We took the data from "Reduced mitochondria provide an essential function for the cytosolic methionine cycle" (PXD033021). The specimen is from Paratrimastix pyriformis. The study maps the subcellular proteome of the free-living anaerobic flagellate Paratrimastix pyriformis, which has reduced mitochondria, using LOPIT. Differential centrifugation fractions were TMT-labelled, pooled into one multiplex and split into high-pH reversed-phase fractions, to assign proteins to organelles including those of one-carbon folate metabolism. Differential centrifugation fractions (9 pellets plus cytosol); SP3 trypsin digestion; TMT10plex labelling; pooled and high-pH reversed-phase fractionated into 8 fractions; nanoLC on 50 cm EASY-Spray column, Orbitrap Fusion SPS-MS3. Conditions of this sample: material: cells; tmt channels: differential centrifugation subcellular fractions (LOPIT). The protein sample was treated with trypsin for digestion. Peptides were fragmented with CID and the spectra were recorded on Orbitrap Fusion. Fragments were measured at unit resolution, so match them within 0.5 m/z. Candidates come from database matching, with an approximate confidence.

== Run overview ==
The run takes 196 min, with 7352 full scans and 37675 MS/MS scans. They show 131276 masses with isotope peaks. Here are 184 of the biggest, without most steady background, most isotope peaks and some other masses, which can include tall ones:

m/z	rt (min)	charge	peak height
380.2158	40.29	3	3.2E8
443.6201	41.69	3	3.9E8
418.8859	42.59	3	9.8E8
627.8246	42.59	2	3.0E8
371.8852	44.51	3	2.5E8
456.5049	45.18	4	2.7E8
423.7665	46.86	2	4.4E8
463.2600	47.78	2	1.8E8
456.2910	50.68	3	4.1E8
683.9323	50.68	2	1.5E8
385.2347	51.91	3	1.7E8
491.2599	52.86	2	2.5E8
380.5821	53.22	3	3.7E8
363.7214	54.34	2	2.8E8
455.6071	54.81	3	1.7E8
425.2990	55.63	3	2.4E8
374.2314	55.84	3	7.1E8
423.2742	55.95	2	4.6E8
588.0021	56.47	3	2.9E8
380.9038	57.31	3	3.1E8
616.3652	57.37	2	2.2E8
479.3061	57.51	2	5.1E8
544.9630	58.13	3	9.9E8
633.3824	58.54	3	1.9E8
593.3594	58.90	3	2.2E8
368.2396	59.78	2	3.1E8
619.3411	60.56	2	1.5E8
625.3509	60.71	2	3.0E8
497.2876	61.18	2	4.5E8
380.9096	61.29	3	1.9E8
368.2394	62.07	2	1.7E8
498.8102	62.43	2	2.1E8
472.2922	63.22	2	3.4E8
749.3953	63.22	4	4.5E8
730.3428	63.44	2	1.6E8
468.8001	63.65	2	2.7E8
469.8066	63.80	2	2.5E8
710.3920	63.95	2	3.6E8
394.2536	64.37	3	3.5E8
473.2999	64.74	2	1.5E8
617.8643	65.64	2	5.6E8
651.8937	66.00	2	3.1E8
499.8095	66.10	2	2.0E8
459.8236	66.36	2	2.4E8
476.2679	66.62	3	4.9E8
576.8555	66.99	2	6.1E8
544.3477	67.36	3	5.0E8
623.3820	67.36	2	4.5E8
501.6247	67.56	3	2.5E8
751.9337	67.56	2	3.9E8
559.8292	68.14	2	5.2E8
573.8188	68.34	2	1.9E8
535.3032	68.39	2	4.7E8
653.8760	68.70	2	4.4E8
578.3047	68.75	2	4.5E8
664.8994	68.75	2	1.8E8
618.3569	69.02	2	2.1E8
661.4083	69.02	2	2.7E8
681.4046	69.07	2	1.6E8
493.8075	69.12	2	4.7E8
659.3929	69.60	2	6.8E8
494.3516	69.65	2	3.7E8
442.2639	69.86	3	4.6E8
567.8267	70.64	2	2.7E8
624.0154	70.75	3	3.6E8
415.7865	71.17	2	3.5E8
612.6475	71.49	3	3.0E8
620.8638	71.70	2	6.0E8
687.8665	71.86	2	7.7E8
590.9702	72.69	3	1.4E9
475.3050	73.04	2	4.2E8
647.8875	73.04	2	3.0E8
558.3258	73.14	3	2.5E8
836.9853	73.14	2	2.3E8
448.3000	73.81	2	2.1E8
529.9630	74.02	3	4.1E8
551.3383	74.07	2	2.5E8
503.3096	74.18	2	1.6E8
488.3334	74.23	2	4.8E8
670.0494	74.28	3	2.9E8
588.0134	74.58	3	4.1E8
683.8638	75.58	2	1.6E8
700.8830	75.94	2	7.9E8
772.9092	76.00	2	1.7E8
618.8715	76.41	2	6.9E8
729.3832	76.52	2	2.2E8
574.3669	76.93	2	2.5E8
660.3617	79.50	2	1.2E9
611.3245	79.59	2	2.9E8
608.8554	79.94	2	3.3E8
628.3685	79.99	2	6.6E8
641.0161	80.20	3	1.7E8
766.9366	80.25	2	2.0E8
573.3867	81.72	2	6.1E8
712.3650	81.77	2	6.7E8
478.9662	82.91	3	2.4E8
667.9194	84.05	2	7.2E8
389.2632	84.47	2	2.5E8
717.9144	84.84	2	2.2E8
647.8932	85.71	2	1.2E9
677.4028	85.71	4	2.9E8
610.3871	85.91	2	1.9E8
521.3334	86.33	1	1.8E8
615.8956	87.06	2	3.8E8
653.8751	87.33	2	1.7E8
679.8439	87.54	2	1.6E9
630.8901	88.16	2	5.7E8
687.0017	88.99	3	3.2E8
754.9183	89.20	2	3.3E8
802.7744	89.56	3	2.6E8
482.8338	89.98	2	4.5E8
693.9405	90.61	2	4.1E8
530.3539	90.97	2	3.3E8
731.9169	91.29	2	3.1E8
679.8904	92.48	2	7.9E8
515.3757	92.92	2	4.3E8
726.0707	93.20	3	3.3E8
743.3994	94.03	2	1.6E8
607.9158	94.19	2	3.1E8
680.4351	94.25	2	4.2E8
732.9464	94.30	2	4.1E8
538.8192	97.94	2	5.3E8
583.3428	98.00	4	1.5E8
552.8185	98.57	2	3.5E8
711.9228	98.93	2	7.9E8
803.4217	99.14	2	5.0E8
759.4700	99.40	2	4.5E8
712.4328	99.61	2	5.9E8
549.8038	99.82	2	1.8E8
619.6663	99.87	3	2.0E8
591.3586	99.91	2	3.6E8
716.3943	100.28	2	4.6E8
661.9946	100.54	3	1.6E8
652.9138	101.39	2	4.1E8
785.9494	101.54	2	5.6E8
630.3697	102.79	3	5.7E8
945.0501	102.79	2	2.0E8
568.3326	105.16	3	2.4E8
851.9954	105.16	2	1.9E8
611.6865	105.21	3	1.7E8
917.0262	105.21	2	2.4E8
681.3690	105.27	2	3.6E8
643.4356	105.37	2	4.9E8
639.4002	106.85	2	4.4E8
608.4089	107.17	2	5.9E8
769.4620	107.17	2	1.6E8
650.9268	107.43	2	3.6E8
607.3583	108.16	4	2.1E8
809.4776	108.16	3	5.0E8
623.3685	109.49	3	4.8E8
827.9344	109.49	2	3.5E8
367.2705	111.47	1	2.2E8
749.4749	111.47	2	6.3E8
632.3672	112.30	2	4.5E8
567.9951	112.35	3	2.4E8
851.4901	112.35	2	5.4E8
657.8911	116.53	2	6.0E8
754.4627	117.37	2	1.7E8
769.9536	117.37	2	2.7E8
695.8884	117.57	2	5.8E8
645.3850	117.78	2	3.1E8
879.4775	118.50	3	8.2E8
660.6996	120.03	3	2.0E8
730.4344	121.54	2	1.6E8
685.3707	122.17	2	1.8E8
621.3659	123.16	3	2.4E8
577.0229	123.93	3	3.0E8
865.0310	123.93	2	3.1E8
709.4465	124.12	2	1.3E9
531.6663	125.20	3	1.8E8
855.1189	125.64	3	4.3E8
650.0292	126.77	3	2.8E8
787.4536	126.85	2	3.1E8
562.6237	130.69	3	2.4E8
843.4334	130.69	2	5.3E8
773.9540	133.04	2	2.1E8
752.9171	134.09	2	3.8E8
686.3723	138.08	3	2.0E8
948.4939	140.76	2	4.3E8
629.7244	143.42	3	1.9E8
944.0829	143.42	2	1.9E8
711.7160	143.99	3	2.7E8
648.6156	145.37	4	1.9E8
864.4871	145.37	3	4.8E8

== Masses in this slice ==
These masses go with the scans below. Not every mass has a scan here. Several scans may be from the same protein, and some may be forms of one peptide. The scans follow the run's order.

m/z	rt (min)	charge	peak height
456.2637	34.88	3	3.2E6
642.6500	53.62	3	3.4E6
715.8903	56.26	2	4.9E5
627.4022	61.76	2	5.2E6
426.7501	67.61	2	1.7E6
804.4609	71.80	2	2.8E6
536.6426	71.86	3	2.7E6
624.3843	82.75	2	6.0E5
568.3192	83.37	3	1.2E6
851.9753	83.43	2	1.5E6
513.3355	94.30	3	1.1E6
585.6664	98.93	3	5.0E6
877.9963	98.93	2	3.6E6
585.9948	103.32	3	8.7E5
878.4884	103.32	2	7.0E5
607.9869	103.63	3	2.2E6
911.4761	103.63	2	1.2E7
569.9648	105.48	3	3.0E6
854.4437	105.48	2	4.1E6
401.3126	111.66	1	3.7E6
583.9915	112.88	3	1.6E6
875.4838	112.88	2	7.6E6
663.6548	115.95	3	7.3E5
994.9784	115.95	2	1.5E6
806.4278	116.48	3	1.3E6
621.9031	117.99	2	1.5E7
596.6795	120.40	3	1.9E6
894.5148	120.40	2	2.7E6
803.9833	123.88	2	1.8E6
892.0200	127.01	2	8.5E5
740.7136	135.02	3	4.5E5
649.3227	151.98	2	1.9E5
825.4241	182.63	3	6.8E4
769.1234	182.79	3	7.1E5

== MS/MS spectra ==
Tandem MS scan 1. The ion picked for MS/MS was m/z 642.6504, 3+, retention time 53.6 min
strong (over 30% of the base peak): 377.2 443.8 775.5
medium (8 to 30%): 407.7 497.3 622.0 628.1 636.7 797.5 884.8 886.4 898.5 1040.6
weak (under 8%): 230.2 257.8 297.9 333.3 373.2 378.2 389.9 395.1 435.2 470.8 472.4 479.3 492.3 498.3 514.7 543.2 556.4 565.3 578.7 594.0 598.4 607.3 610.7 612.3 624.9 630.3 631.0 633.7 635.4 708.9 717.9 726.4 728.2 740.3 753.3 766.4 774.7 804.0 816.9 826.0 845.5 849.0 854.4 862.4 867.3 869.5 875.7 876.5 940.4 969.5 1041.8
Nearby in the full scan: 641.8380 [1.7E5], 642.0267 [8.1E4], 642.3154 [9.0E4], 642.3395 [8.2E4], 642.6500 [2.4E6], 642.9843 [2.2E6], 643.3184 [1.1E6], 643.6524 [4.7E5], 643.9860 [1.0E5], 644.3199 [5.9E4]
Matched peaks:
  377.2 y3 +TTR
  492.3 y4 +D
  740.3 y6 +TF
  797.5 y7 +G
  898.5 y8 +T
  969.5 y9 +A
  1040.6 y10 +A
  886.4 b6
  443.8 b6²⁺
  479.3 b7²⁺ +A
  594.0 b10²⁺ +ATG
  717.9 b12²⁺ +TF
  775.5 b13²⁺ +D
  826.0 b14²⁺ +T
  876.5 b15²⁺ +T
  497.3 b3-NH3
  869.5 b6-NH3
  636.7 precursor-H2O³⁺
  378.2 y3 M+1
  498.3 b3-NH3 M+1
First choice: [TMT6plex]-AGRPC[Carbamidomethyl]DAATGTFDTTR
P(correct): 99%

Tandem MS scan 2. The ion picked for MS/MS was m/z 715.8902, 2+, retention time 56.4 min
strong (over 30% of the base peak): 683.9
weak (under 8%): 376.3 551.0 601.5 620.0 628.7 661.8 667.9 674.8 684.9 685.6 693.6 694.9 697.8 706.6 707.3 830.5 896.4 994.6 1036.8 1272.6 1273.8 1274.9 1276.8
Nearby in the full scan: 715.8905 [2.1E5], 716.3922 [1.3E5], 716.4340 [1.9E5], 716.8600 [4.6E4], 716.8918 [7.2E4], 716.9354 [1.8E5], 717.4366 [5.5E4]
Matched peaks:
  376.3 y1 +K[TMT6plex]
First choice: [TMT6plex]-TFTNM[Oxidation]SGAK[TMT6plex]
P(correct): 90%

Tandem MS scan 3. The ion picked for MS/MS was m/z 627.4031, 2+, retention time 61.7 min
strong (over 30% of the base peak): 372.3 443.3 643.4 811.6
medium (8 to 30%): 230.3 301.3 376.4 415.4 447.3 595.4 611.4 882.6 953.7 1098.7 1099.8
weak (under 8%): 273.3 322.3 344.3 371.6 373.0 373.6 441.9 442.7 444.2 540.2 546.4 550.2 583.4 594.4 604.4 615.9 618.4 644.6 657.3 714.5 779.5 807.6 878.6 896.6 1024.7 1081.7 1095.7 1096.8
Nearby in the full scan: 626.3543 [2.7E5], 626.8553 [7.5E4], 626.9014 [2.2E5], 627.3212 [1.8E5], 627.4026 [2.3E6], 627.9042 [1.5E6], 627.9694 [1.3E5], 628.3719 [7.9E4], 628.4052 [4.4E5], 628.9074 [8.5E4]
Matched peaks:
  376.4 y1 +K[TMT6plex]
  447.3 y2 +A
  546.4 y3 +V
  643.4 y4 +P
  322.3 y4²⁺
  714.5 y5 +A
  811.6 y6 +P
  882.6 y7 +A
  953.7 y8 +A
  301.3 b1 +[TMT6plex]-A
  372.3 b2 +A
  443.3 b3 +A
  611.4 b5 +PA
  807.6 b7 +PV
  878.6 b8 +A
  273.3 a1
  344.3 a2
  415.4 a3
  583.4 a5
  618.4 precursor-H2O²⁺
  444.2 b3 M+1
First choice: [TMT6plex]-AAAPAPVAK[TMT6plex]
P(correct): 99%

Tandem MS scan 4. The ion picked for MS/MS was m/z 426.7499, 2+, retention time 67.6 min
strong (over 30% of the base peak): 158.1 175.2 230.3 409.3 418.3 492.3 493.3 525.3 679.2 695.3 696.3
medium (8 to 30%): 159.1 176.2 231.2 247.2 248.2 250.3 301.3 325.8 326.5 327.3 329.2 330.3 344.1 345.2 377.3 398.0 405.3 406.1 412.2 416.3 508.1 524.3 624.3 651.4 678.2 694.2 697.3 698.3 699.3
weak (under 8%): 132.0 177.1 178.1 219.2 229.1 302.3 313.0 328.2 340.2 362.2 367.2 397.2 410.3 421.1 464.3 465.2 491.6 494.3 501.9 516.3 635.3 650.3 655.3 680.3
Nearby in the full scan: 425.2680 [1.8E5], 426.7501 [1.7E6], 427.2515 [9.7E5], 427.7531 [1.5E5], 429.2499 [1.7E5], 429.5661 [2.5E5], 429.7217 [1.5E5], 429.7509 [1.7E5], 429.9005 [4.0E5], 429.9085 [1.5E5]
Matched peaks: no assignments
First choice: unassigned

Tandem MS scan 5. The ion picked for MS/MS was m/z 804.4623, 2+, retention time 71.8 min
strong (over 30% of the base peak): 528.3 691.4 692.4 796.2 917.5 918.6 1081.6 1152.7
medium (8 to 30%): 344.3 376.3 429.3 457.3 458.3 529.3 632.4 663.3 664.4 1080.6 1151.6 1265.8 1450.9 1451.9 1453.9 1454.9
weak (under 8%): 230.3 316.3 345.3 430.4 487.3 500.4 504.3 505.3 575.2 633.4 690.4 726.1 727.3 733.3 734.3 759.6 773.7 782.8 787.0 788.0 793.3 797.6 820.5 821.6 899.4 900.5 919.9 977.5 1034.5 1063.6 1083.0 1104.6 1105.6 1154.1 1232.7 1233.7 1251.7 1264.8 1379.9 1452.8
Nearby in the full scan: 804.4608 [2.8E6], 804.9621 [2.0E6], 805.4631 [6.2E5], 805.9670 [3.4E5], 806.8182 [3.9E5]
Matched peaks:
  376.3 y1 +K[TMT6plex]
  504.3 y2 +Q
  575.2 y3 +A
  632.4 y4 +G
  733.3 y5 +T
  820.5 y6 +S
  917.5 y7 +P
  1080.6 y8 +Y
  1151.6 y9 +A
  1264.8 y10 +I
  344.3 b1 +[TMT6plex]-N
  457.3 b2 +I
  528.3 b3 +A
  691.4 b4 +Y
  1104.6 b9
  1232.7 b10 +Q
  487.3 y2-NH3
  899.4 y7-H2O
  900.5 y7-NH3
  1063.6 y8-NH3
  316.3 a1
  429.3 a2
  500.4 a3
  663.3 a4
  505.3 y2 M+1
  529.3 b3 M+1
  633.4 y4 M+1
  734.3 y5 M+1
First choice: [TMT6plex]-NIAYPSTGAQK[TMT6plex]
P(correct): 99%

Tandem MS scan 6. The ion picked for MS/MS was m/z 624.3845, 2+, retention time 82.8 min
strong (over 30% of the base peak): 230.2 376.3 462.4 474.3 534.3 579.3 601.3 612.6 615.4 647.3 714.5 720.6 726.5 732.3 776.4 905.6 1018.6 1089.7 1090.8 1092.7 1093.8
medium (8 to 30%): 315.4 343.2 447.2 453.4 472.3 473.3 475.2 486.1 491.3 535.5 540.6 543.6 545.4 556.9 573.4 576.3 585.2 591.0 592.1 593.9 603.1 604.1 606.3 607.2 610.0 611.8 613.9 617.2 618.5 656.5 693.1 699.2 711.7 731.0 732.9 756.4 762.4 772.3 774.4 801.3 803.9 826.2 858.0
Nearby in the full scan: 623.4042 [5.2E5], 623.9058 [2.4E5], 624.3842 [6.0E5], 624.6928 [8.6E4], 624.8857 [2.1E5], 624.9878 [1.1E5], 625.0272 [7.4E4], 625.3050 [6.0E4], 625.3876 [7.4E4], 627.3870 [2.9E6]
Matched peaks:
  376.3 y1 +K[TMT6plex]
  447.2 y2 +A
  534.3 y3 +S
  647.3 y4 +L
  776.4 y5 +E
  905.6 y6 +E
  453.4 y6²⁺
  343.2 b1 +[TMT6plex]-I
  472.3 b2 +E
  601.3 b3 +E
  714.5 b4 +L
  801.3 b5 +S
  573.4 a3
  315.4 a1 or y4-H2O²⁺
  615.4 precursor-H2O²⁺
  535.5 y3 M+1
First choice: [TMT6plex]-IEELSAK[TMT6plex]
P(correct): 99%

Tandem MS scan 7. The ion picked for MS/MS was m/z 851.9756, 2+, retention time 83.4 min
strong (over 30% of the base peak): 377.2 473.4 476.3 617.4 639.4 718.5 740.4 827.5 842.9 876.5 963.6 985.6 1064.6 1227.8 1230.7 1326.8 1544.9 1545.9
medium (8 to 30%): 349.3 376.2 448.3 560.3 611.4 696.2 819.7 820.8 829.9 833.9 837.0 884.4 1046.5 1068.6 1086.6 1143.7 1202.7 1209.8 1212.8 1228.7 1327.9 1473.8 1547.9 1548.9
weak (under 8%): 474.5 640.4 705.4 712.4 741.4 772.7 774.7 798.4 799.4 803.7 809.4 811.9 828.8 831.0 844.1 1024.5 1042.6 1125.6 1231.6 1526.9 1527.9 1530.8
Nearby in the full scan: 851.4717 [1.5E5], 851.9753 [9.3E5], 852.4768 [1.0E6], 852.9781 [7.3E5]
Matched peaks:
  376.2 y1 +K[TMT6plex]
  473.4 y2 +P
  560.3 y3 +S
  617.4 y4 +G
  718.5 y5 +T
  819.7 y6 +T
  876.5 y7 +G
  963.6 y8 +S
  1064.6 y9 +T
  1227.8 y10 +Y
  1326.8 y11 +V
  377.2 b1 +[TMT6plex]-F
  476.3 b2 +V
  639.4 b3 +Y
  740.4 b4 +T
  827.5 b5 +S
  884.4 b6 +G
  985.6 b7 +T
  1086.6 b8 +T
  1143.7 b9 +G
  1230.7 b10 +S
  1046.5 y9-H2O
  809.4 b5-H2O
  1068.6 b8-H2O
  1125.6 b9-H2O
  1212.8 b10-H2O
  349.3 a1
  448.3 a2
  611.4 a3
  712.4 a4
  842.9 precursor-H2O²⁺
  474.5 y2 M+1
  640.4 b3 M+1
  741.4 b4 M+1
  820.8 y6 M+1
  1228.7 y10 M+1
  1231.6 b10 M+1
  1327.9 y11 M+1
First choice: [TMT6plex]-FVYTSGTTGSPK[TMT6plex]
P(correct): 99%

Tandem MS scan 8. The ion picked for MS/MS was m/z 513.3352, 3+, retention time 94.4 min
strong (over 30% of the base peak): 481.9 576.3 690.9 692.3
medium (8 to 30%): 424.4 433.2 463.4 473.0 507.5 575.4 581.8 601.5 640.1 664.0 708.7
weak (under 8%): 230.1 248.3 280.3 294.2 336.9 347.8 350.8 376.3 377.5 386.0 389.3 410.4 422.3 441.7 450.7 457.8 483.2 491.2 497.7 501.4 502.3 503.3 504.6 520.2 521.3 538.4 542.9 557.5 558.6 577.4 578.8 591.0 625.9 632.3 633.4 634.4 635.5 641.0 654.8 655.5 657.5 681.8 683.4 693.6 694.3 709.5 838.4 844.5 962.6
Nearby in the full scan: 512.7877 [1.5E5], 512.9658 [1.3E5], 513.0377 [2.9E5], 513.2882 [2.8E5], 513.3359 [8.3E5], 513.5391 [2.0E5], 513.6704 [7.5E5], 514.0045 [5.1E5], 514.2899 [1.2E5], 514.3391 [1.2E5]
Matched peaks:
  376.3 y1 +K[TMT6plex]
  463.4 y2 +S
  576.3 y3 +L
  838.4 y5 +FN[Deamidated]
  424.4 b3²⁺ +[TMT6plex]-K[TMT6plex]LF
  962.6 b4 +N[Deamidated]
  481.9 b4²⁺
  538.4 b5²⁺ +L
  581.8 b6²⁺ +S
  473.0 b4-H2O²⁺
  507.5 precursor-H2O³⁺
  577.4 y3 M+1
First choice: [TMT6plex]-K[TMT6plex]LFN[Deamidated]LSK[TMT6plex]
P(correct): 98%

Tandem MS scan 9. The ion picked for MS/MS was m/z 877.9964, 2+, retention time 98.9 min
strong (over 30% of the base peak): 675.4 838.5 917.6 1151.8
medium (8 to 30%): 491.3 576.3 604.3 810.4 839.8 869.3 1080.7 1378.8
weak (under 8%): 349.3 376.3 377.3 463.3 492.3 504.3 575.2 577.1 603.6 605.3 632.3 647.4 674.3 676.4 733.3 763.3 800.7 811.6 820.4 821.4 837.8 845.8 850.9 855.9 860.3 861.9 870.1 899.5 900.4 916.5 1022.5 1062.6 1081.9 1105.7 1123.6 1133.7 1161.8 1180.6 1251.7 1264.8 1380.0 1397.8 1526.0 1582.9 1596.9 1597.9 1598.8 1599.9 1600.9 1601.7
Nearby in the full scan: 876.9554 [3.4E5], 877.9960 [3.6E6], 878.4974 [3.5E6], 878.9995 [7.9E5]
Compared with scan 5, this peptide measures about 147.07 Da heavier. Recurring here: scan 5's y2, y3, y4, y5, y7, y8, y9 and y10. Shifted by that mass: that scan's b1 to 491.3 (b2 here), b2 to 604.3 (b3 here), b3 to 675.4 (b4 here), b4 to 838.5 (b5 here), b9 to 1251.7 (b10 here).
Matched peaks:
  376.3 y1 +K[TMT6plex]
  504.3 y2 +Q
  575.2 y3 +A
  632.3 y4 +G
  733.3 y5 +T
  917.6 y7 +PS
  1080.7 y8 +Y
  1151.8 y9 +A
  1264.8 y10 +I
  1378.8 y11 +N
  491.3 b2 +[TMT6plex]-FN
  604.3 b3 +I
  675.4 b4 +A
  838.5 b5 +Y
  1022.5 b7 +PS
  1123.6 b8 +T
  1251.7 b10 +GA
  899.5 y7-H2O
  1105.7 b8-H2O
  463.3 a2
  810.4 a5
  576.3 a3 or y9²⁺
  869.3 precursor-H2O²⁺
  492.3 b2 M+1
  605.3 b3 M+1
  676.4 b4 M+1
  1081.9 y8 M+1
  1380.0 y11 M+1
First choice: [TMT6plex]-FNIAYPSTGAQK[TMT6plex]
P(correct): 99%

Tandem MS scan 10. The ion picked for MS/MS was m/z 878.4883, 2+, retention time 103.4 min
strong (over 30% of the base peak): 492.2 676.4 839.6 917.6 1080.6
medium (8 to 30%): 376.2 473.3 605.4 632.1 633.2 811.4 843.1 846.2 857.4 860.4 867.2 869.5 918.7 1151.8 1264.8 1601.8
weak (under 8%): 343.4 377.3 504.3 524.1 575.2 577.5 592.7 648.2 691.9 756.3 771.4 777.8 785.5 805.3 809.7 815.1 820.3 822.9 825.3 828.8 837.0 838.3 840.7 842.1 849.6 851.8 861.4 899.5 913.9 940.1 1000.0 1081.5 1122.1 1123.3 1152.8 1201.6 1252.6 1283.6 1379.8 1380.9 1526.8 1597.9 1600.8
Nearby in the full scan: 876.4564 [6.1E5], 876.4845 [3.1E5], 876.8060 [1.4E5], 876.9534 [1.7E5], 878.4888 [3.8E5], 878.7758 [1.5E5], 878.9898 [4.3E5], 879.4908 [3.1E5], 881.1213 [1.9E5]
Compared with scan 9, the neutral mass is about 0.98 Da heavier. The peaks in common include scan 9's y1, y2, y3, y4, y7, y8, y9 and y10.
Matched peaks:
  376.2 y1 +K[TMT6plex]
  504.3 y2 +Q
  575.2 y3 +A
  632.1 y4 +G
  917.6 y7 +PST
  1080.6 y8 +Y
  1151.8 y9 +A
  1264.8 y10 +I
  1379.8 y11 +N[Deamidated]
  492.2 b2 +[TMT6plex]-FN[Deamidated]
  605.4 b3 +I
  676.4 b4 +A
  839.6 b5 +Y
  1252.6 b10
  899.5 y7-H2O
  577.5 a3
  811.4 a5
  869.5 precursor-H2O²⁺
  840.7 b5 M+1
  918.7 y7 M+1
  1081.5 y8 M+1
  1152.8 y9 M+1
First choice: [TMT6plex]-FN[Deamidated]IAYPSTGAQK[TMT6plex]
P(correct): 99%

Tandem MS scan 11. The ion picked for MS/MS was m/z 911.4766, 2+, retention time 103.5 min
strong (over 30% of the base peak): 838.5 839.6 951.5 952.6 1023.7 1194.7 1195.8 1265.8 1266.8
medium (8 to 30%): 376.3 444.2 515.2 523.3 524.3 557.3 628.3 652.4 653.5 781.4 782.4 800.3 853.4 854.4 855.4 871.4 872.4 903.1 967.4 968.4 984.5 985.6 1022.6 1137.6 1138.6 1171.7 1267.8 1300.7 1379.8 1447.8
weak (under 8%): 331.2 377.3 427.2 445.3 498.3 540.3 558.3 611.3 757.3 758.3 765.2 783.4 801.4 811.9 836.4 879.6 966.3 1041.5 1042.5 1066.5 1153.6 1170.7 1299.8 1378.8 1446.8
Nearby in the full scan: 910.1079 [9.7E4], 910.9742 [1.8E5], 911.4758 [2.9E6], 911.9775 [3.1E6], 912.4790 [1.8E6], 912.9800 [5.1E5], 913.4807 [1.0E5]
Matched peaks:
  376.3 y1 +K[TMT6plex]
  523.3 y2 +F
  652.4 y3 +E
  781.4 y4 +E
  838.5 y5 +G
  951.5 y6 +L
  1022.6 y7 +A
  1137.6 y8 +D
  1194.7 y9 +G
  1265.8 y10 +A
  1378.8 y11 +I
  444.2 b4
  557.3 b5 +I
  628.3 b6 +A
  800.3 b8 +GD
  871.4 b9 +A
  984.5 b10 +L
  1041.5 b11 +G
  1170.7 b12 +E
  1299.8 b13 +E
  1446.8 b14 +F
  427.2 b4-NH3
  540.3 b5-NH3
  611.3 b6-NH3
  853.4 b9-H2O
  854.4 b9-NH3
  967.4 b10-NH3
  1153.6 b12-NH3
  377.3 y1 M+1
  445.3 b4 M+1
  524.3 y2 M+1
  801.4 b8 M+1
  855.4 b9-NH3 M+1
  968.4 b10-NH3 M+1
  1042.5 b11 M+1
First choice: ISNEIAGDALGEEFK[TMT6plex]
P(correct): 99%

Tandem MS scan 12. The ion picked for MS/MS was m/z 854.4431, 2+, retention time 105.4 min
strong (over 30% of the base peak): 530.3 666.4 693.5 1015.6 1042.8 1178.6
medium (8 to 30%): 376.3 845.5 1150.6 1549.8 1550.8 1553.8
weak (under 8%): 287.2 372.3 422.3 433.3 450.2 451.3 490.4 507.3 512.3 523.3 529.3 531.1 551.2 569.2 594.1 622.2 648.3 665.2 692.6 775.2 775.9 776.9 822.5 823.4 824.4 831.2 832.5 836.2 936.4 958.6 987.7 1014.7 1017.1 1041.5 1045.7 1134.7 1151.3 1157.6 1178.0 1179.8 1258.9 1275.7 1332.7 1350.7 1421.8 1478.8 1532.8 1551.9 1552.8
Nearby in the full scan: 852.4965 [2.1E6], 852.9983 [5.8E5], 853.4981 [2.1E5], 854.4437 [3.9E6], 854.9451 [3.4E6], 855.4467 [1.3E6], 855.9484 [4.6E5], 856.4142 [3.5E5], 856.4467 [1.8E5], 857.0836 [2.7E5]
Matched peaks:
  376.3 y1 +K[TMT6plex]
  433.3 y2 +G
  530.3 y3 +P
  693.5 y4 +Y
  1042.8 y6 +WY
  1157.6 y7 +D
  1258.9 y8 +T
  287.2 b1 +[TMT6plex]-G
  450.2 b2 +Y
  551.2 b3 +T
  666.4 b4 +D
  1015.6 b6 +WY
  1178.6 b7 +Y
  1332.7 b9 +PG
  422.3 a2
  824.4 a5
  1150.6 a7
  845.5 precursor-H2O²⁺
  451.3 b2 M+1
  1179.8 b7 M+1
First choice: [TMT6plex]-GYTDWYYPGK[TMT6plex]
P(correct): 99%

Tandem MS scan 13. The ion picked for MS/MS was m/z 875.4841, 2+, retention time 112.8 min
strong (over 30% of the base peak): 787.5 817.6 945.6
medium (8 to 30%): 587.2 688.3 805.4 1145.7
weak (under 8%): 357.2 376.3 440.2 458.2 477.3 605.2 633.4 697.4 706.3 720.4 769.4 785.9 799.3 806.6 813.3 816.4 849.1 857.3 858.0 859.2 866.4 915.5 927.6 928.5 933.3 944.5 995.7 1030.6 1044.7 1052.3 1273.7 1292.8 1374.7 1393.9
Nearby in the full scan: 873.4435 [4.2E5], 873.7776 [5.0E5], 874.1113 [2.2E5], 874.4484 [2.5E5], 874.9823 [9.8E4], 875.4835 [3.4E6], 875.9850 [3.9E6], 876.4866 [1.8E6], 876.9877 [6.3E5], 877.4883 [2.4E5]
Matched peaks:
  376.3 y1 +K[TMT6plex]
  477.3 y2 +T
  633.4 y4 +GV
  720.4 y5 +S
  817.6 y6 +P
  945.6 y7 +Q
  1044.7 y8 +V
  1145.7 y9 +T
  1292.8 y10 +F
  357.2 b3 +[Acetyl]-SQV
  458.2 b4 +T
  605.2 b5 +F
  706.3 b6 +T
  805.4 b7 +V
  933.3 b8 +Q
  1030.6 b9 +P
  1273.7 b12 +SGV
  1374.7 b13 +T
  928.5 y7-NH3
  440.2 b4-H2O
  587.2 b5-H2O
  688.3 b6-H2O
  787.5 b7-H2O
  866.4 precursor-H2O²⁺
  806.6 b7 M+1
First choice: [Acetyl]-SQVTFTVQPSGVTK[TMT6plex]
P(correct): 99%

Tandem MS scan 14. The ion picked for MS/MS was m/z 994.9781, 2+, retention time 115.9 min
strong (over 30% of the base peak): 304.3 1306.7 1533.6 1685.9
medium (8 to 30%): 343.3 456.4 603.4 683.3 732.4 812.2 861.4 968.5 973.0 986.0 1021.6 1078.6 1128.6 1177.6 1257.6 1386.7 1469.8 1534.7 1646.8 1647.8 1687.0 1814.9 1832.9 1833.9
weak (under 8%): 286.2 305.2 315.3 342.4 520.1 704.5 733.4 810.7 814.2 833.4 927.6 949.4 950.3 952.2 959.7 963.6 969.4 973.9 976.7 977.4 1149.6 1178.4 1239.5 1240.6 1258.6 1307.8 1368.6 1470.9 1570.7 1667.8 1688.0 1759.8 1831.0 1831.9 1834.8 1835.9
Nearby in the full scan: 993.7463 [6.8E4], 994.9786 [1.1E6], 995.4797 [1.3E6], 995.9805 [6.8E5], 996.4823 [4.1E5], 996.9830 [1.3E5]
Matched peaks:
  304.3 y2 +ER
  520.1 y4 +TD
  683.3 y5 +Y
  812.2 y6 +E
  968.5 y8 +GV
  1128.6 y9 +C[Carbamidomethyl]
  1257.6 y10 +E
  1386.7 y11 +E
  1533.6 y12 +F
  1646.8 y13 +L
  343.3 b1 +[TMT6plex]-L
  456.4 b2 +L
  603.4 b3 +F
  732.4 b4 +E
  861.4 b5 +E
  1021.6 b6 +C[Carbamidomethyl]
  1078.6 b7 +G
  1177.6 b8 +V
  1306.7 b9 +E
  1469.8 b10 +Y
  1570.7 b11 +T
  1685.9 b12 +D
  1814.9 b13 +E
  286.2 y2-H2O
  1239.5 y10-H2O
  1240.6 y10-NH3
  1368.6 y11-H2O
  1667.8 b12-H2O
  315.3 a1
  704.5 a4
  833.4 a5
  1149.6 a8
  986.0 precursor-H2O²⁺
  733.4 b4 M+1
  969.4 y8 M+1
  1258.6 y10 M+1
  1307.8 b9 M+1
  1470.9 b10 M+1
  1534.7 y12 M+1
  1647.8 y13 M+1
  1687.0 b12 M+1
First choice: [TMT6plex]-LLFEEC[Carbamidomethyl]GVEYTDER
P(correct): 99%

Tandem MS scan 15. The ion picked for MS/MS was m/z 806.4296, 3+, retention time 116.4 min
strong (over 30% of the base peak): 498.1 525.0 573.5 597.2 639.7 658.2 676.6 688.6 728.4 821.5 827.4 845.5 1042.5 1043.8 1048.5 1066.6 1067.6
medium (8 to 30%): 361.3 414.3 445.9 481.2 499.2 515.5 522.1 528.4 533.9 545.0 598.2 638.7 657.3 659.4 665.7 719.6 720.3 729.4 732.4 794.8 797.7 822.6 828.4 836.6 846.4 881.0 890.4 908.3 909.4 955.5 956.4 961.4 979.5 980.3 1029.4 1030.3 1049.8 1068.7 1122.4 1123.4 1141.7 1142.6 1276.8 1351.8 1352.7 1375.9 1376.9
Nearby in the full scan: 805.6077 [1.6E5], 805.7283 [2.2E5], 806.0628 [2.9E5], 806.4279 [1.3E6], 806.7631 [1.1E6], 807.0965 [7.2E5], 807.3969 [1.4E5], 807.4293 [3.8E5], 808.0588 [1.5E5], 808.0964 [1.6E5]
Matched peaks:
  361.3 y3 +GER
  498.1 y4 +H
  597.2 y5 +V
  728.4 y6 +M
  827.4 y7 +V
  414.3 y7²⁺
  955.5 y8 +Q
  1042.5 y9 +S
  1141.7 y10 +V
  1351.8 y12 +PL
  676.6 y12²⁺
  821.5 b5
  979.5 b7 +SA
  1066.6 b8 +S
  1276.8 b10 +PL
  1375.9 b11 +V
  688.6 b11²⁺
  732.4 b12²⁺ +S
  845.5 b14²⁺ +QV
  1029.4 b17²⁺ +MVH
  1122.4 b19²⁺ +GE
  481.2 y4-NH3
  890.4 b6-H2O
  961.4 b7-H2O
  836.6 b14-H2O²⁺
  1048.5 b8-H2O or b18-H2O²⁺
  499.2 y4 M+1
  598.2 y5 M+1
  729.4 y6 M+1
  822.6 b5 M+1
  828.4 y7 M+1
  956.4 y8 M+1
  980.3 b7 M+1
  1067.6 b8 M+1
  1142.6 y10 M+1
  1352.7 y12 M+1
  1376.9 b11 M+1
First choice: [TMT6plex]-VESIYSASPLVSQVMVHGER
P(correct): 99%

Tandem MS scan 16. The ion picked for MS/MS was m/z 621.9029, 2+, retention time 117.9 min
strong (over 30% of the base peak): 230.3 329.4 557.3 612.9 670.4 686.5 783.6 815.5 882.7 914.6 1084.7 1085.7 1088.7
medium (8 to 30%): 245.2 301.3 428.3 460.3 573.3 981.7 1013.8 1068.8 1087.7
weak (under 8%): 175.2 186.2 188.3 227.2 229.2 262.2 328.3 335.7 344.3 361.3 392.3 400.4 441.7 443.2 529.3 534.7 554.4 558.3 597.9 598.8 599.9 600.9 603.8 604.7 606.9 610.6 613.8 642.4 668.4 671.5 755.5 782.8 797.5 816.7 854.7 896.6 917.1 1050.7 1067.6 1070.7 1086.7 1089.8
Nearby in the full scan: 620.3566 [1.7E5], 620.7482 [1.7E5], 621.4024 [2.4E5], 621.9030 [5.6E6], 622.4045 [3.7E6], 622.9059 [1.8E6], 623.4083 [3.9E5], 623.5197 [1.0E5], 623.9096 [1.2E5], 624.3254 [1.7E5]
Matched peaks:
  175.2 y1 +R
  262.2 y2 +S
  361.3 y3 +V
  460.3 y4 +V
  573.3 y5 +L
  686.5 y6 +L
  815.5 y7 +E
  914.6 y8 +V
  329.4 b1 +[TMT6plex]-V
  428.3 b2 +V
  557.3 b3 +E
  670.4 b4 +L
  783.6 b5 +L
  882.7 b6 +V
  981.7 b7 +V
  1068.8 b8 +S
  245.2 y2-NH3
  443.2 y4-NH3
  797.5 y7-H2O
  896.6 y8-H2O
  1050.7 b8-H2O
  301.3 a1
  400.4 a2
  529.3 a3
  755.5 a5
  612.9 precursor-H2O²⁺
  558.3 b3 M+1
  671.5 b4 M+1
First choice: [TMT6plex]-VVELLVVSR
P(correct): 99%

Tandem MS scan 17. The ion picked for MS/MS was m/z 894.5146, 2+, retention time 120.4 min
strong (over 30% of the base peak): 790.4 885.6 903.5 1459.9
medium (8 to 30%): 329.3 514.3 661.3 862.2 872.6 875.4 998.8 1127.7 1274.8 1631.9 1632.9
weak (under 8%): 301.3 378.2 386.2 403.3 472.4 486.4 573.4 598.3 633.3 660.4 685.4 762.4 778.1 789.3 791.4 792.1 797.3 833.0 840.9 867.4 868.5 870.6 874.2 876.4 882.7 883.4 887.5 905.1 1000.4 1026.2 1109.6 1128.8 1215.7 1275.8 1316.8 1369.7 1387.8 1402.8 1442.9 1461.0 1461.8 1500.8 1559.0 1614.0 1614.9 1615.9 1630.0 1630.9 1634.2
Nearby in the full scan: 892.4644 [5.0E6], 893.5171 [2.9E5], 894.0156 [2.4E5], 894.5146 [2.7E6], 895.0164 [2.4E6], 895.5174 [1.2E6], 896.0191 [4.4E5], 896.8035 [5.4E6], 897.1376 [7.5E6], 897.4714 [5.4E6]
Matched peaks:
  472.4 y4
  573.4 y5 +T
  660.4 y6 +S
  998.8 y9 +IPQ
  1127.7 y10 +E
  1274.8 y11 +F
  1402.8 y12 +Q
  1459.9 y13 +G
  329.3 b1 +[TMT6plex]-V
  514.3 b3 +GQ
  661.3 b4 +F
  790.4 b5 +E
  903.5 b6 +I
  1215.7 b9 +PQS
  1316.8 b10 +T
  1387.8 b11 +A
  1500.8 b12 +I
  1614.0 b13 +L
  868.5 y8-NH3
  1109.6 y10-H2O
  301.3 a1
  486.4 a3
  762.4 a5
  791.4 b5 M+1
  1275.8 y11 M+1
  1461.0 y13 M+1
  1614.9 b13 M+1
First choice: [TMT6plex]-VGQFEIPQSTAILR
P(correct): 99%

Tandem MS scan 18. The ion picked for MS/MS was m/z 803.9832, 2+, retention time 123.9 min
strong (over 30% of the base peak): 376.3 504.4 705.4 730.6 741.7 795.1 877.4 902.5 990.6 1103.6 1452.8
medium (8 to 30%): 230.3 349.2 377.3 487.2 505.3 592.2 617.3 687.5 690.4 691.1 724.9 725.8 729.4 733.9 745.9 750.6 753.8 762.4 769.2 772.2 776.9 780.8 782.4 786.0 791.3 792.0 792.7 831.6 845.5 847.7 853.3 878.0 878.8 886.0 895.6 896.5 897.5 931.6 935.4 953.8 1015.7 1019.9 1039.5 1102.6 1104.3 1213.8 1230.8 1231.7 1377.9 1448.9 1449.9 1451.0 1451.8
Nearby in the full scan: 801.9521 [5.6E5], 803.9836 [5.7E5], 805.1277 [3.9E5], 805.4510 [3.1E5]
Matched peaks:
  376.3 y1 +K[TMT6plex]
  504.4 y2 +Q
  617.3 y3 +I
  730.6 y4 +L
  845.5 y5 +D
  902.5 y6 +G
  1015.7 y7 +I
  1102.6 y8 +S
  1230.8 y9 +Q
  377.3 b1 +[TMT6plex]-F
  505.3 b2 +Q
  592.2 b3 +S
  705.4 b4 +I
  762.4 b5 +G
  877.4 b6 +D
  990.6 b7 +L
  1103.6 b8 +I
  1231.7 b9 +Q
  687.5 b4-H2O
  349.2 a1
  795.1 precursor-H2O²⁺
First choice: [TMT6plex]-FQSIGDLIQK[TMT6plex]
P(correct): 99%

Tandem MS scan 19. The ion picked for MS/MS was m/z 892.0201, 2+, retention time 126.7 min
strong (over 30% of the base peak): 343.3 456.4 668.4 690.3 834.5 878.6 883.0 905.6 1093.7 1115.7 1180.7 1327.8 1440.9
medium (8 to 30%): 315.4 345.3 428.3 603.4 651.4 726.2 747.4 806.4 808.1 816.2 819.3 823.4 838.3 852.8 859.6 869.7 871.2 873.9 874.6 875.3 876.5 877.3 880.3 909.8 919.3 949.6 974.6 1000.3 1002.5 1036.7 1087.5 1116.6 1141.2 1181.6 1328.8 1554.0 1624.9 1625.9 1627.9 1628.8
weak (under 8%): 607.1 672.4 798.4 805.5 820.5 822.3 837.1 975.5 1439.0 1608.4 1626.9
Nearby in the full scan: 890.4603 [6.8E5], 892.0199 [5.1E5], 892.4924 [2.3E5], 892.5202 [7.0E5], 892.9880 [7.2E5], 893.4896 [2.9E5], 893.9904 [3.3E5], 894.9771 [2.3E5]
Matched peaks:
  345.3 y3 +VAR
  668.4 y6 +PPE
  878.6 y8 +PL
  949.6 y9 +A
  1036.7 y10 +S
  1093.7 y11 +G
  1180.7 y12 +S
  1327.8 y13 +F
  1440.9 y14 +I
  343.3 b1 +[TMT6plex]-L
  456.4 b2 +I
  603.4 b3 +F
  747.4 b5 +SG
  834.5 b6 +S
  905.6 b7 +A
  1002.5 b8 +P
  1115.7 b9 +L
  1439.0 b12 +PPE
  651.4 y6-NH3
  672.4 b4-H2O
  315.4 a1
  428.3 a2
  974.6 a8
  883.0 precursor-H2O²⁺
  1116.6 b9 M+1
  1181.6 y12 M+1
  1328.8 y13 M+1
First choice: [TMT6plex]-LIFSGSAPLPPEVAR
P(correct): 99%

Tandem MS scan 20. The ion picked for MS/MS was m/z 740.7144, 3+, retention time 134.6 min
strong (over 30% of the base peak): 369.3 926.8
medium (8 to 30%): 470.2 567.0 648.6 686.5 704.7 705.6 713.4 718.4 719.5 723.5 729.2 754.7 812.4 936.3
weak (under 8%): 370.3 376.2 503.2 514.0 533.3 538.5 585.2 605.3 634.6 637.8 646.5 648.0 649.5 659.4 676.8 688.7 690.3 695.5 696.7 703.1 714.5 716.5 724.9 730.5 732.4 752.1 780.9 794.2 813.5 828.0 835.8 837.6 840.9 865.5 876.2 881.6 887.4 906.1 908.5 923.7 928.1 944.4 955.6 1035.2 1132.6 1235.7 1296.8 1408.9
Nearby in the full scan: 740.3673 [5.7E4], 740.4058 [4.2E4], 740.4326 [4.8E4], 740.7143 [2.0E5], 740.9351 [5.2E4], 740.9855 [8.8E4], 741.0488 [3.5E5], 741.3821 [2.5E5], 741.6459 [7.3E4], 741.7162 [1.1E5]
Matched peaks:
  369.3 y3 +PPR
  470.2 y4 +T
  585.2 y5 +D
  713.4 y6 +Q
  812.4 y7 +V
  752.1 y13²⁺
  605.3 b3 +[TMT6plex]-LM[Oxidation]D
  718.4 b4 +L
  944.4 b6 +PE
  1132.6 b8 +MG
  567.0 b8²⁺
  648.6 b9²⁺ +Y
  704.7 b10²⁺ +L
  754.7 b11²⁺ +V
  876.2 b13²⁺ +QD
  926.8 b14²⁺ +T
  370.3 y3 M+1
  813.5 y7 M+1
First choice: [TMT6plex]-LM[Oxidation]DLPEMGYLVQDTPPR
P(correct): 99%

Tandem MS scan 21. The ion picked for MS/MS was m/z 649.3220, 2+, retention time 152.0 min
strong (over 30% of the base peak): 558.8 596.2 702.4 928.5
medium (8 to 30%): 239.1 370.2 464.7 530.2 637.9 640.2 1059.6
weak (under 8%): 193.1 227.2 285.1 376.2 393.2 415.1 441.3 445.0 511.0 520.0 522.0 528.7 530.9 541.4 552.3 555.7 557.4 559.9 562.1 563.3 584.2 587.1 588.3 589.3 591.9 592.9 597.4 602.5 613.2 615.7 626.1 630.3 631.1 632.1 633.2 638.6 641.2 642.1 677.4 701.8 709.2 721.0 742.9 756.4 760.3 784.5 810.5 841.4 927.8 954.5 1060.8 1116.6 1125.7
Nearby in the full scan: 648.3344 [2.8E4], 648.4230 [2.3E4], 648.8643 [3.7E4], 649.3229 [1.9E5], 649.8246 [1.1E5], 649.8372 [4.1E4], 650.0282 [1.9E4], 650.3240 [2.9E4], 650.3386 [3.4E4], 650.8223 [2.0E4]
Matched peaks:
  239.1 y2 +GY
  370.2 y3 +M
  596.2 y5 +PE
  709.2 y6 +L
  589.3 b3 +[TMT6plex]-LMD
  702.4 b4 +L
  928.5 b6 +PE
  1059.6 b7 +M
  1116.6 b8 +G
  640.2 precursor-H2O²⁺
  597.4 y5 M+1
First choice: [TMT6plex]-LMDLPEMGY
P(correct): 98%

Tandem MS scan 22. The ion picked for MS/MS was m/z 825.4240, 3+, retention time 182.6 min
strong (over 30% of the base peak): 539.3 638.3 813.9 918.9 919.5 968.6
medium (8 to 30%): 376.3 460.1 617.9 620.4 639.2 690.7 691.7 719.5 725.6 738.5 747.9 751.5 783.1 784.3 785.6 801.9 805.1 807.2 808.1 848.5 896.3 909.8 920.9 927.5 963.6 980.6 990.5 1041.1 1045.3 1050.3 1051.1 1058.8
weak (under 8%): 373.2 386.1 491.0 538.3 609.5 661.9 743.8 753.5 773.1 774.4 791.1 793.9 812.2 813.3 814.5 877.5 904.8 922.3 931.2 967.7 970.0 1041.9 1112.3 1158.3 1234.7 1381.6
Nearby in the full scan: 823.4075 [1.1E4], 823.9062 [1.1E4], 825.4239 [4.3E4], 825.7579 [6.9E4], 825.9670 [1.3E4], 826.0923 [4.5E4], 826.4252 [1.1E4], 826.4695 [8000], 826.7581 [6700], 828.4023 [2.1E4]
Matched peaks:
  376.3 y1 +K[TMT6plex]
  539.3 y2 +Y
  638.3 y3 +V
  751.5 y4 +I
  980.6 y6 +N[Deamidated]N
  491.0 y6²⁺
  813.9 y12²⁺
  719.5 b5
  990.5 b8 +EAA
  1234.7 b10 +ED
  617.9 b10²⁺
  1381.6 b11 +F
  691.7 b11²⁺
  747.9 b12²⁺ +L
  918.9 b15²⁺ +N[Deamidated]NI
  968.6 b16²⁺ +V
  1050.3 b17²⁺ +Y
  620.4 y3-H2O
  963.6 y6-NH3
  909.8 b15-H2O²⁺
  1041.1 b17-H2O²⁺
  805.1 y12-H2O²⁺ or b13²⁺
  848.5 b6 or y5-NH3
  639.2 y3 M+1
First choice: [TMT6plex]-ADAMTEAAEDFLN[Deamidated]NIVYK[TMT6plex]
P(correct): 55%
Could also be: [TMT6plex]-ADAMTEAAEDFLNN[Deamidated]IVYK[TMT6plex] - 35%

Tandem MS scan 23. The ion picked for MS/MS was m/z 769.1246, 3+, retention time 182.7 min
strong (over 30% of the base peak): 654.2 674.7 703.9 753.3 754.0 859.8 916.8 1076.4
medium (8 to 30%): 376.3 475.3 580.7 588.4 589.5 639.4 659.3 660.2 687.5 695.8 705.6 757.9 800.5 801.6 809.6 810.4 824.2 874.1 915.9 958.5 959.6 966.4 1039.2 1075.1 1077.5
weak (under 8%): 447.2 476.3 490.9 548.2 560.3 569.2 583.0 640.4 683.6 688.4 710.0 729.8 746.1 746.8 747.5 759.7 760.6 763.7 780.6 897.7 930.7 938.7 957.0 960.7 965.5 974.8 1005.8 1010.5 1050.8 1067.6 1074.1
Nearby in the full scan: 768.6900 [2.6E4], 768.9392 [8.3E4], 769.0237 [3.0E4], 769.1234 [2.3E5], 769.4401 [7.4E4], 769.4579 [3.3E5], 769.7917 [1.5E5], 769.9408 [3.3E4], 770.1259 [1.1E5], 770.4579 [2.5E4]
Matched peaks:
  376.3 y1 +K[TMT6plex]
  475.3 y2 +V
  588.4 y3 +L
  687.5 y4 +V
  800.5 y5 +L
  1050.8 y7 +LD[Cation:Na]
  674.7 y10²⁺ +IAI
  780.6 y12²⁺ +PD
  824.2 y13²⁺ +S
  447.2 b2 +[TMT6plex]-GC[Carbamidomethyl]
  560.3 b3 +I
  659.3 b4 +V
  958.5 b7 +SPD
  753.3 b12²⁺
  810.4 b13²⁺ +L
  859.8 b14²⁺ +V
  915.9 b15²⁺ +L
  965.5 b16²⁺ +V
  476.3 y2 M+1
  589.5 y3 M+1
  688.4 y4 M+1
  801.6 y5 M+1
  959.6 b7 M+1
First choice: [TMT6plex]-GC[Carbamidomethyl]IVSPDIAILDLVLVK[TMT6plex] + a sodium ion in place of a proton (+21.982 Da) (site open)
P(correct): 90%

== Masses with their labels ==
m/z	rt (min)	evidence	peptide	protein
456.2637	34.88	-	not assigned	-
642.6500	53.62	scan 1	[TMT6plex]-AGRPC[Carbamidomethyl]DAATGTFDTTR	Tail specific protease domain-containing protein (A0ABQ8UJB3)
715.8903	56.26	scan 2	[TMT6plex]-TFTNM[Oxidation]SGAK[TMT6plex]	Tail specific protease domain-containing protein (A0ABQ8UJB3)
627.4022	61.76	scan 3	[TMT6plex]-AAAPAPVAK[TMT6plex]	40S ribosomal protein S6 (A0ABQ8UC79)
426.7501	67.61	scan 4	not assigned	-
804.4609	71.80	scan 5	[TMT6plex]-NIAYPSTGAQK[TMT6plex]	40S ribosomal protein S6 (A0ABQ8UC79)
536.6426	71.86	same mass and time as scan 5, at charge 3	[TMT6plex]-NIAYPSTGAQK[TMT6plex]	40S ribosomal protein S6 (A0ABQ8UC79)
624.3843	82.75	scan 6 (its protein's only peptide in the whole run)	[TMT6plex]-IEELSAK[TMT6plex]	Uncharacterized protein (A0ABQ8UN44) (rests on one peptide)
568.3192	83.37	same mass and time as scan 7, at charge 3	[TMT6plex]-FVYTSGTTGSPK[TMT6plex]	Fatty acyl-CoA synthetase A (A0ABQ8UKW5)
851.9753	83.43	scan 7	[TMT6plex]-FVYTSGTTGSPK[TMT6plex]	Fatty acyl-CoA synthetase A (A0ABQ8UKW5)
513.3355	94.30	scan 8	[TMT6plex]-K[TMT6plex]LFN[Deamidated]LSK[TMT6plex]	40S ribosomal protein S6 (A0ABQ8UC79)
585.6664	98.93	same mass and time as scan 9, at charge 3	[TMT6plex]-FNIAYPSTGAQK[TMT6plex]	40S ribosomal protein S6 (A0ABQ8UC79)
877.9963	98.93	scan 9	[TMT6plex]-FNIAYPSTGAQK[TMT6plex]	40S ribosomal protein S6 (A0ABQ8UC79)
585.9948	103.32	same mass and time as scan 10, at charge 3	[TMT6plex]-FN[Deamidated]IAYPSTGAQK[TMT6plex]	40S ribosomal protein S6 (A0ABQ8UC79)
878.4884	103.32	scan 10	[TMT6plex]-FN[Deamidated]IAYPSTGAQK[TMT6plex]	40S ribosomal protein S6 (A0ABQ8UC79)
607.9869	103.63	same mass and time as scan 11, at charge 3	ISNEIAGDALGEEFK[TMT6plex]	40S ribosomal protein S6 (A0ABQ8UC79)
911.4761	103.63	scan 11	ISNEIAGDALGEEFK[TMT6plex]	40S ribosomal protein S6 (A0ABQ8UC79)
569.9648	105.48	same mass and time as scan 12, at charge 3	[TMT6plex]-GYTDWYYPGK[TMT6plex]	Tail specific protease domain-containing protein (A0ABQ8UJB3)
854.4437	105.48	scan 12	[TMT6plex]-GYTDWYYPGK[TMT6plex]	Tail specific protease domain-containing protein (A0ABQ8UJB3)
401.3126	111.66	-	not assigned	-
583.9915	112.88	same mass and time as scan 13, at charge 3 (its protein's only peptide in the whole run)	[Acetyl]-SQVTFTVQPSGVTK[TMT6plex]	TM2 domain-containing protein (A0ABQ8U9P8) (rests on one peptide)
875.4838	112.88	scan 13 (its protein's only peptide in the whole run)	[Acetyl]-SQVTFTVQPSGVTK[TMT6plex]	TM2 domain-containing protein (A0ABQ8U9P8) (rests on one peptide)
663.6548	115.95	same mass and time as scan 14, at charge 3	[TMT6plex]-LLFEEC[Carbamidomethyl]GVEYTDER	Glutathione S-transferase 1 (A0ABQ8UQQ1)
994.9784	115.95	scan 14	[TMT6plex]-LLFEEC[Carbamidomethyl]GVEYTDER	Glutathione S-transferase 1 (A0ABQ8UQQ1)
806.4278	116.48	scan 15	[TMT6plex]-VESIYSASPLVSQVMVHGER	Fatty acyl-CoA synthetase A (A0ABQ8UKW5)
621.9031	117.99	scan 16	[TMT6plex]-VVELLVVSR	Fatty acyl-CoA synthetase A (A0ABQ8UKW5)
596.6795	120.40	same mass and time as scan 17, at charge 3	[TMT6plex]-VGQFEIPQSTAILR	Glutathione S-transferase 1 (A0ABQ8UQQ1)
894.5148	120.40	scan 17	[TMT6plex]-VGQFEIPQSTAILR	Glutathione S-transferase 1 (A0ABQ8UQQ1)
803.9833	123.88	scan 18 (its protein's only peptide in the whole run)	[TMT6plex]-FQSIGDLIQK[TMT6plex]	Piwi-like protein (A0ABQ8UHL6) (rests on one peptide)
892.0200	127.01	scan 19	[TMT6plex]-LIFSGSAPLPPEVAR	Fatty acyl-CoA synthetase A (A0ABQ8UKW5)
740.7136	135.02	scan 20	[TMT6plex]-LM[Oxidation]DLPEMGYLVQDTPPR	Fatty acyl-CoA synthetase A (A0ABQ8UKW5)
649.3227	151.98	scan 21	[TMT6plex]-LMDLPEMGY	Fatty acyl-CoA synthetase A (A0ABQ8UKW5)
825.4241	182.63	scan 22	[TMT6plex]-ADAMTEAAEDFLN[Deamidated]NIVYK[TMT6plex] (uncertain)	Glutathione S-transferase 1 (A0ABQ8UQQ1)
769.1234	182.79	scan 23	[TMT6plex]-GC[Carbamidomethyl]IVSPDIAILDLVLVK[TMT6plex] and a sodium ion in place of a proton (+21.982 Da), position not fixed by the fragments	40S ribosomal protein S6 (A0ABQ8UC79)

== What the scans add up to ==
- Scans 1, 2 and 12: 3 peptides of Tail specific protease domain-containing protein (PAPYR_5995, A0ABQ8UJB3). These scans cover residues 196-205, 208-216 and 448-463 of its 553 residues.
- Scans 3, 5, 8, 9, 10, 11 and 23: 6 peptides of 40S ribosomal protein S6 (PAPYR_10162, A0ABQ8UC79). These scans cover residues 3-14, 32-46, 99-115, 143-149 and 226-234 of its 234 residues.
- Scans 7, 15, 16, 19, 20 and 21: 6 peptides of Fatty acyl-CoA synthetase A (PAPYR_5123, A0ABQ8UKW5). These scans cover residues 213-224, 266-274, 421-435, 482-498 and 565-584 of its 706 residues.
- Scans 14, 17 and 22: 3 peptides of Glutathione S-transferase 1 (PAPYR_2069, A0ABQ8UQQ1). These scans cover residues 47-60, 83-96 and 117-134 of its 228 residues.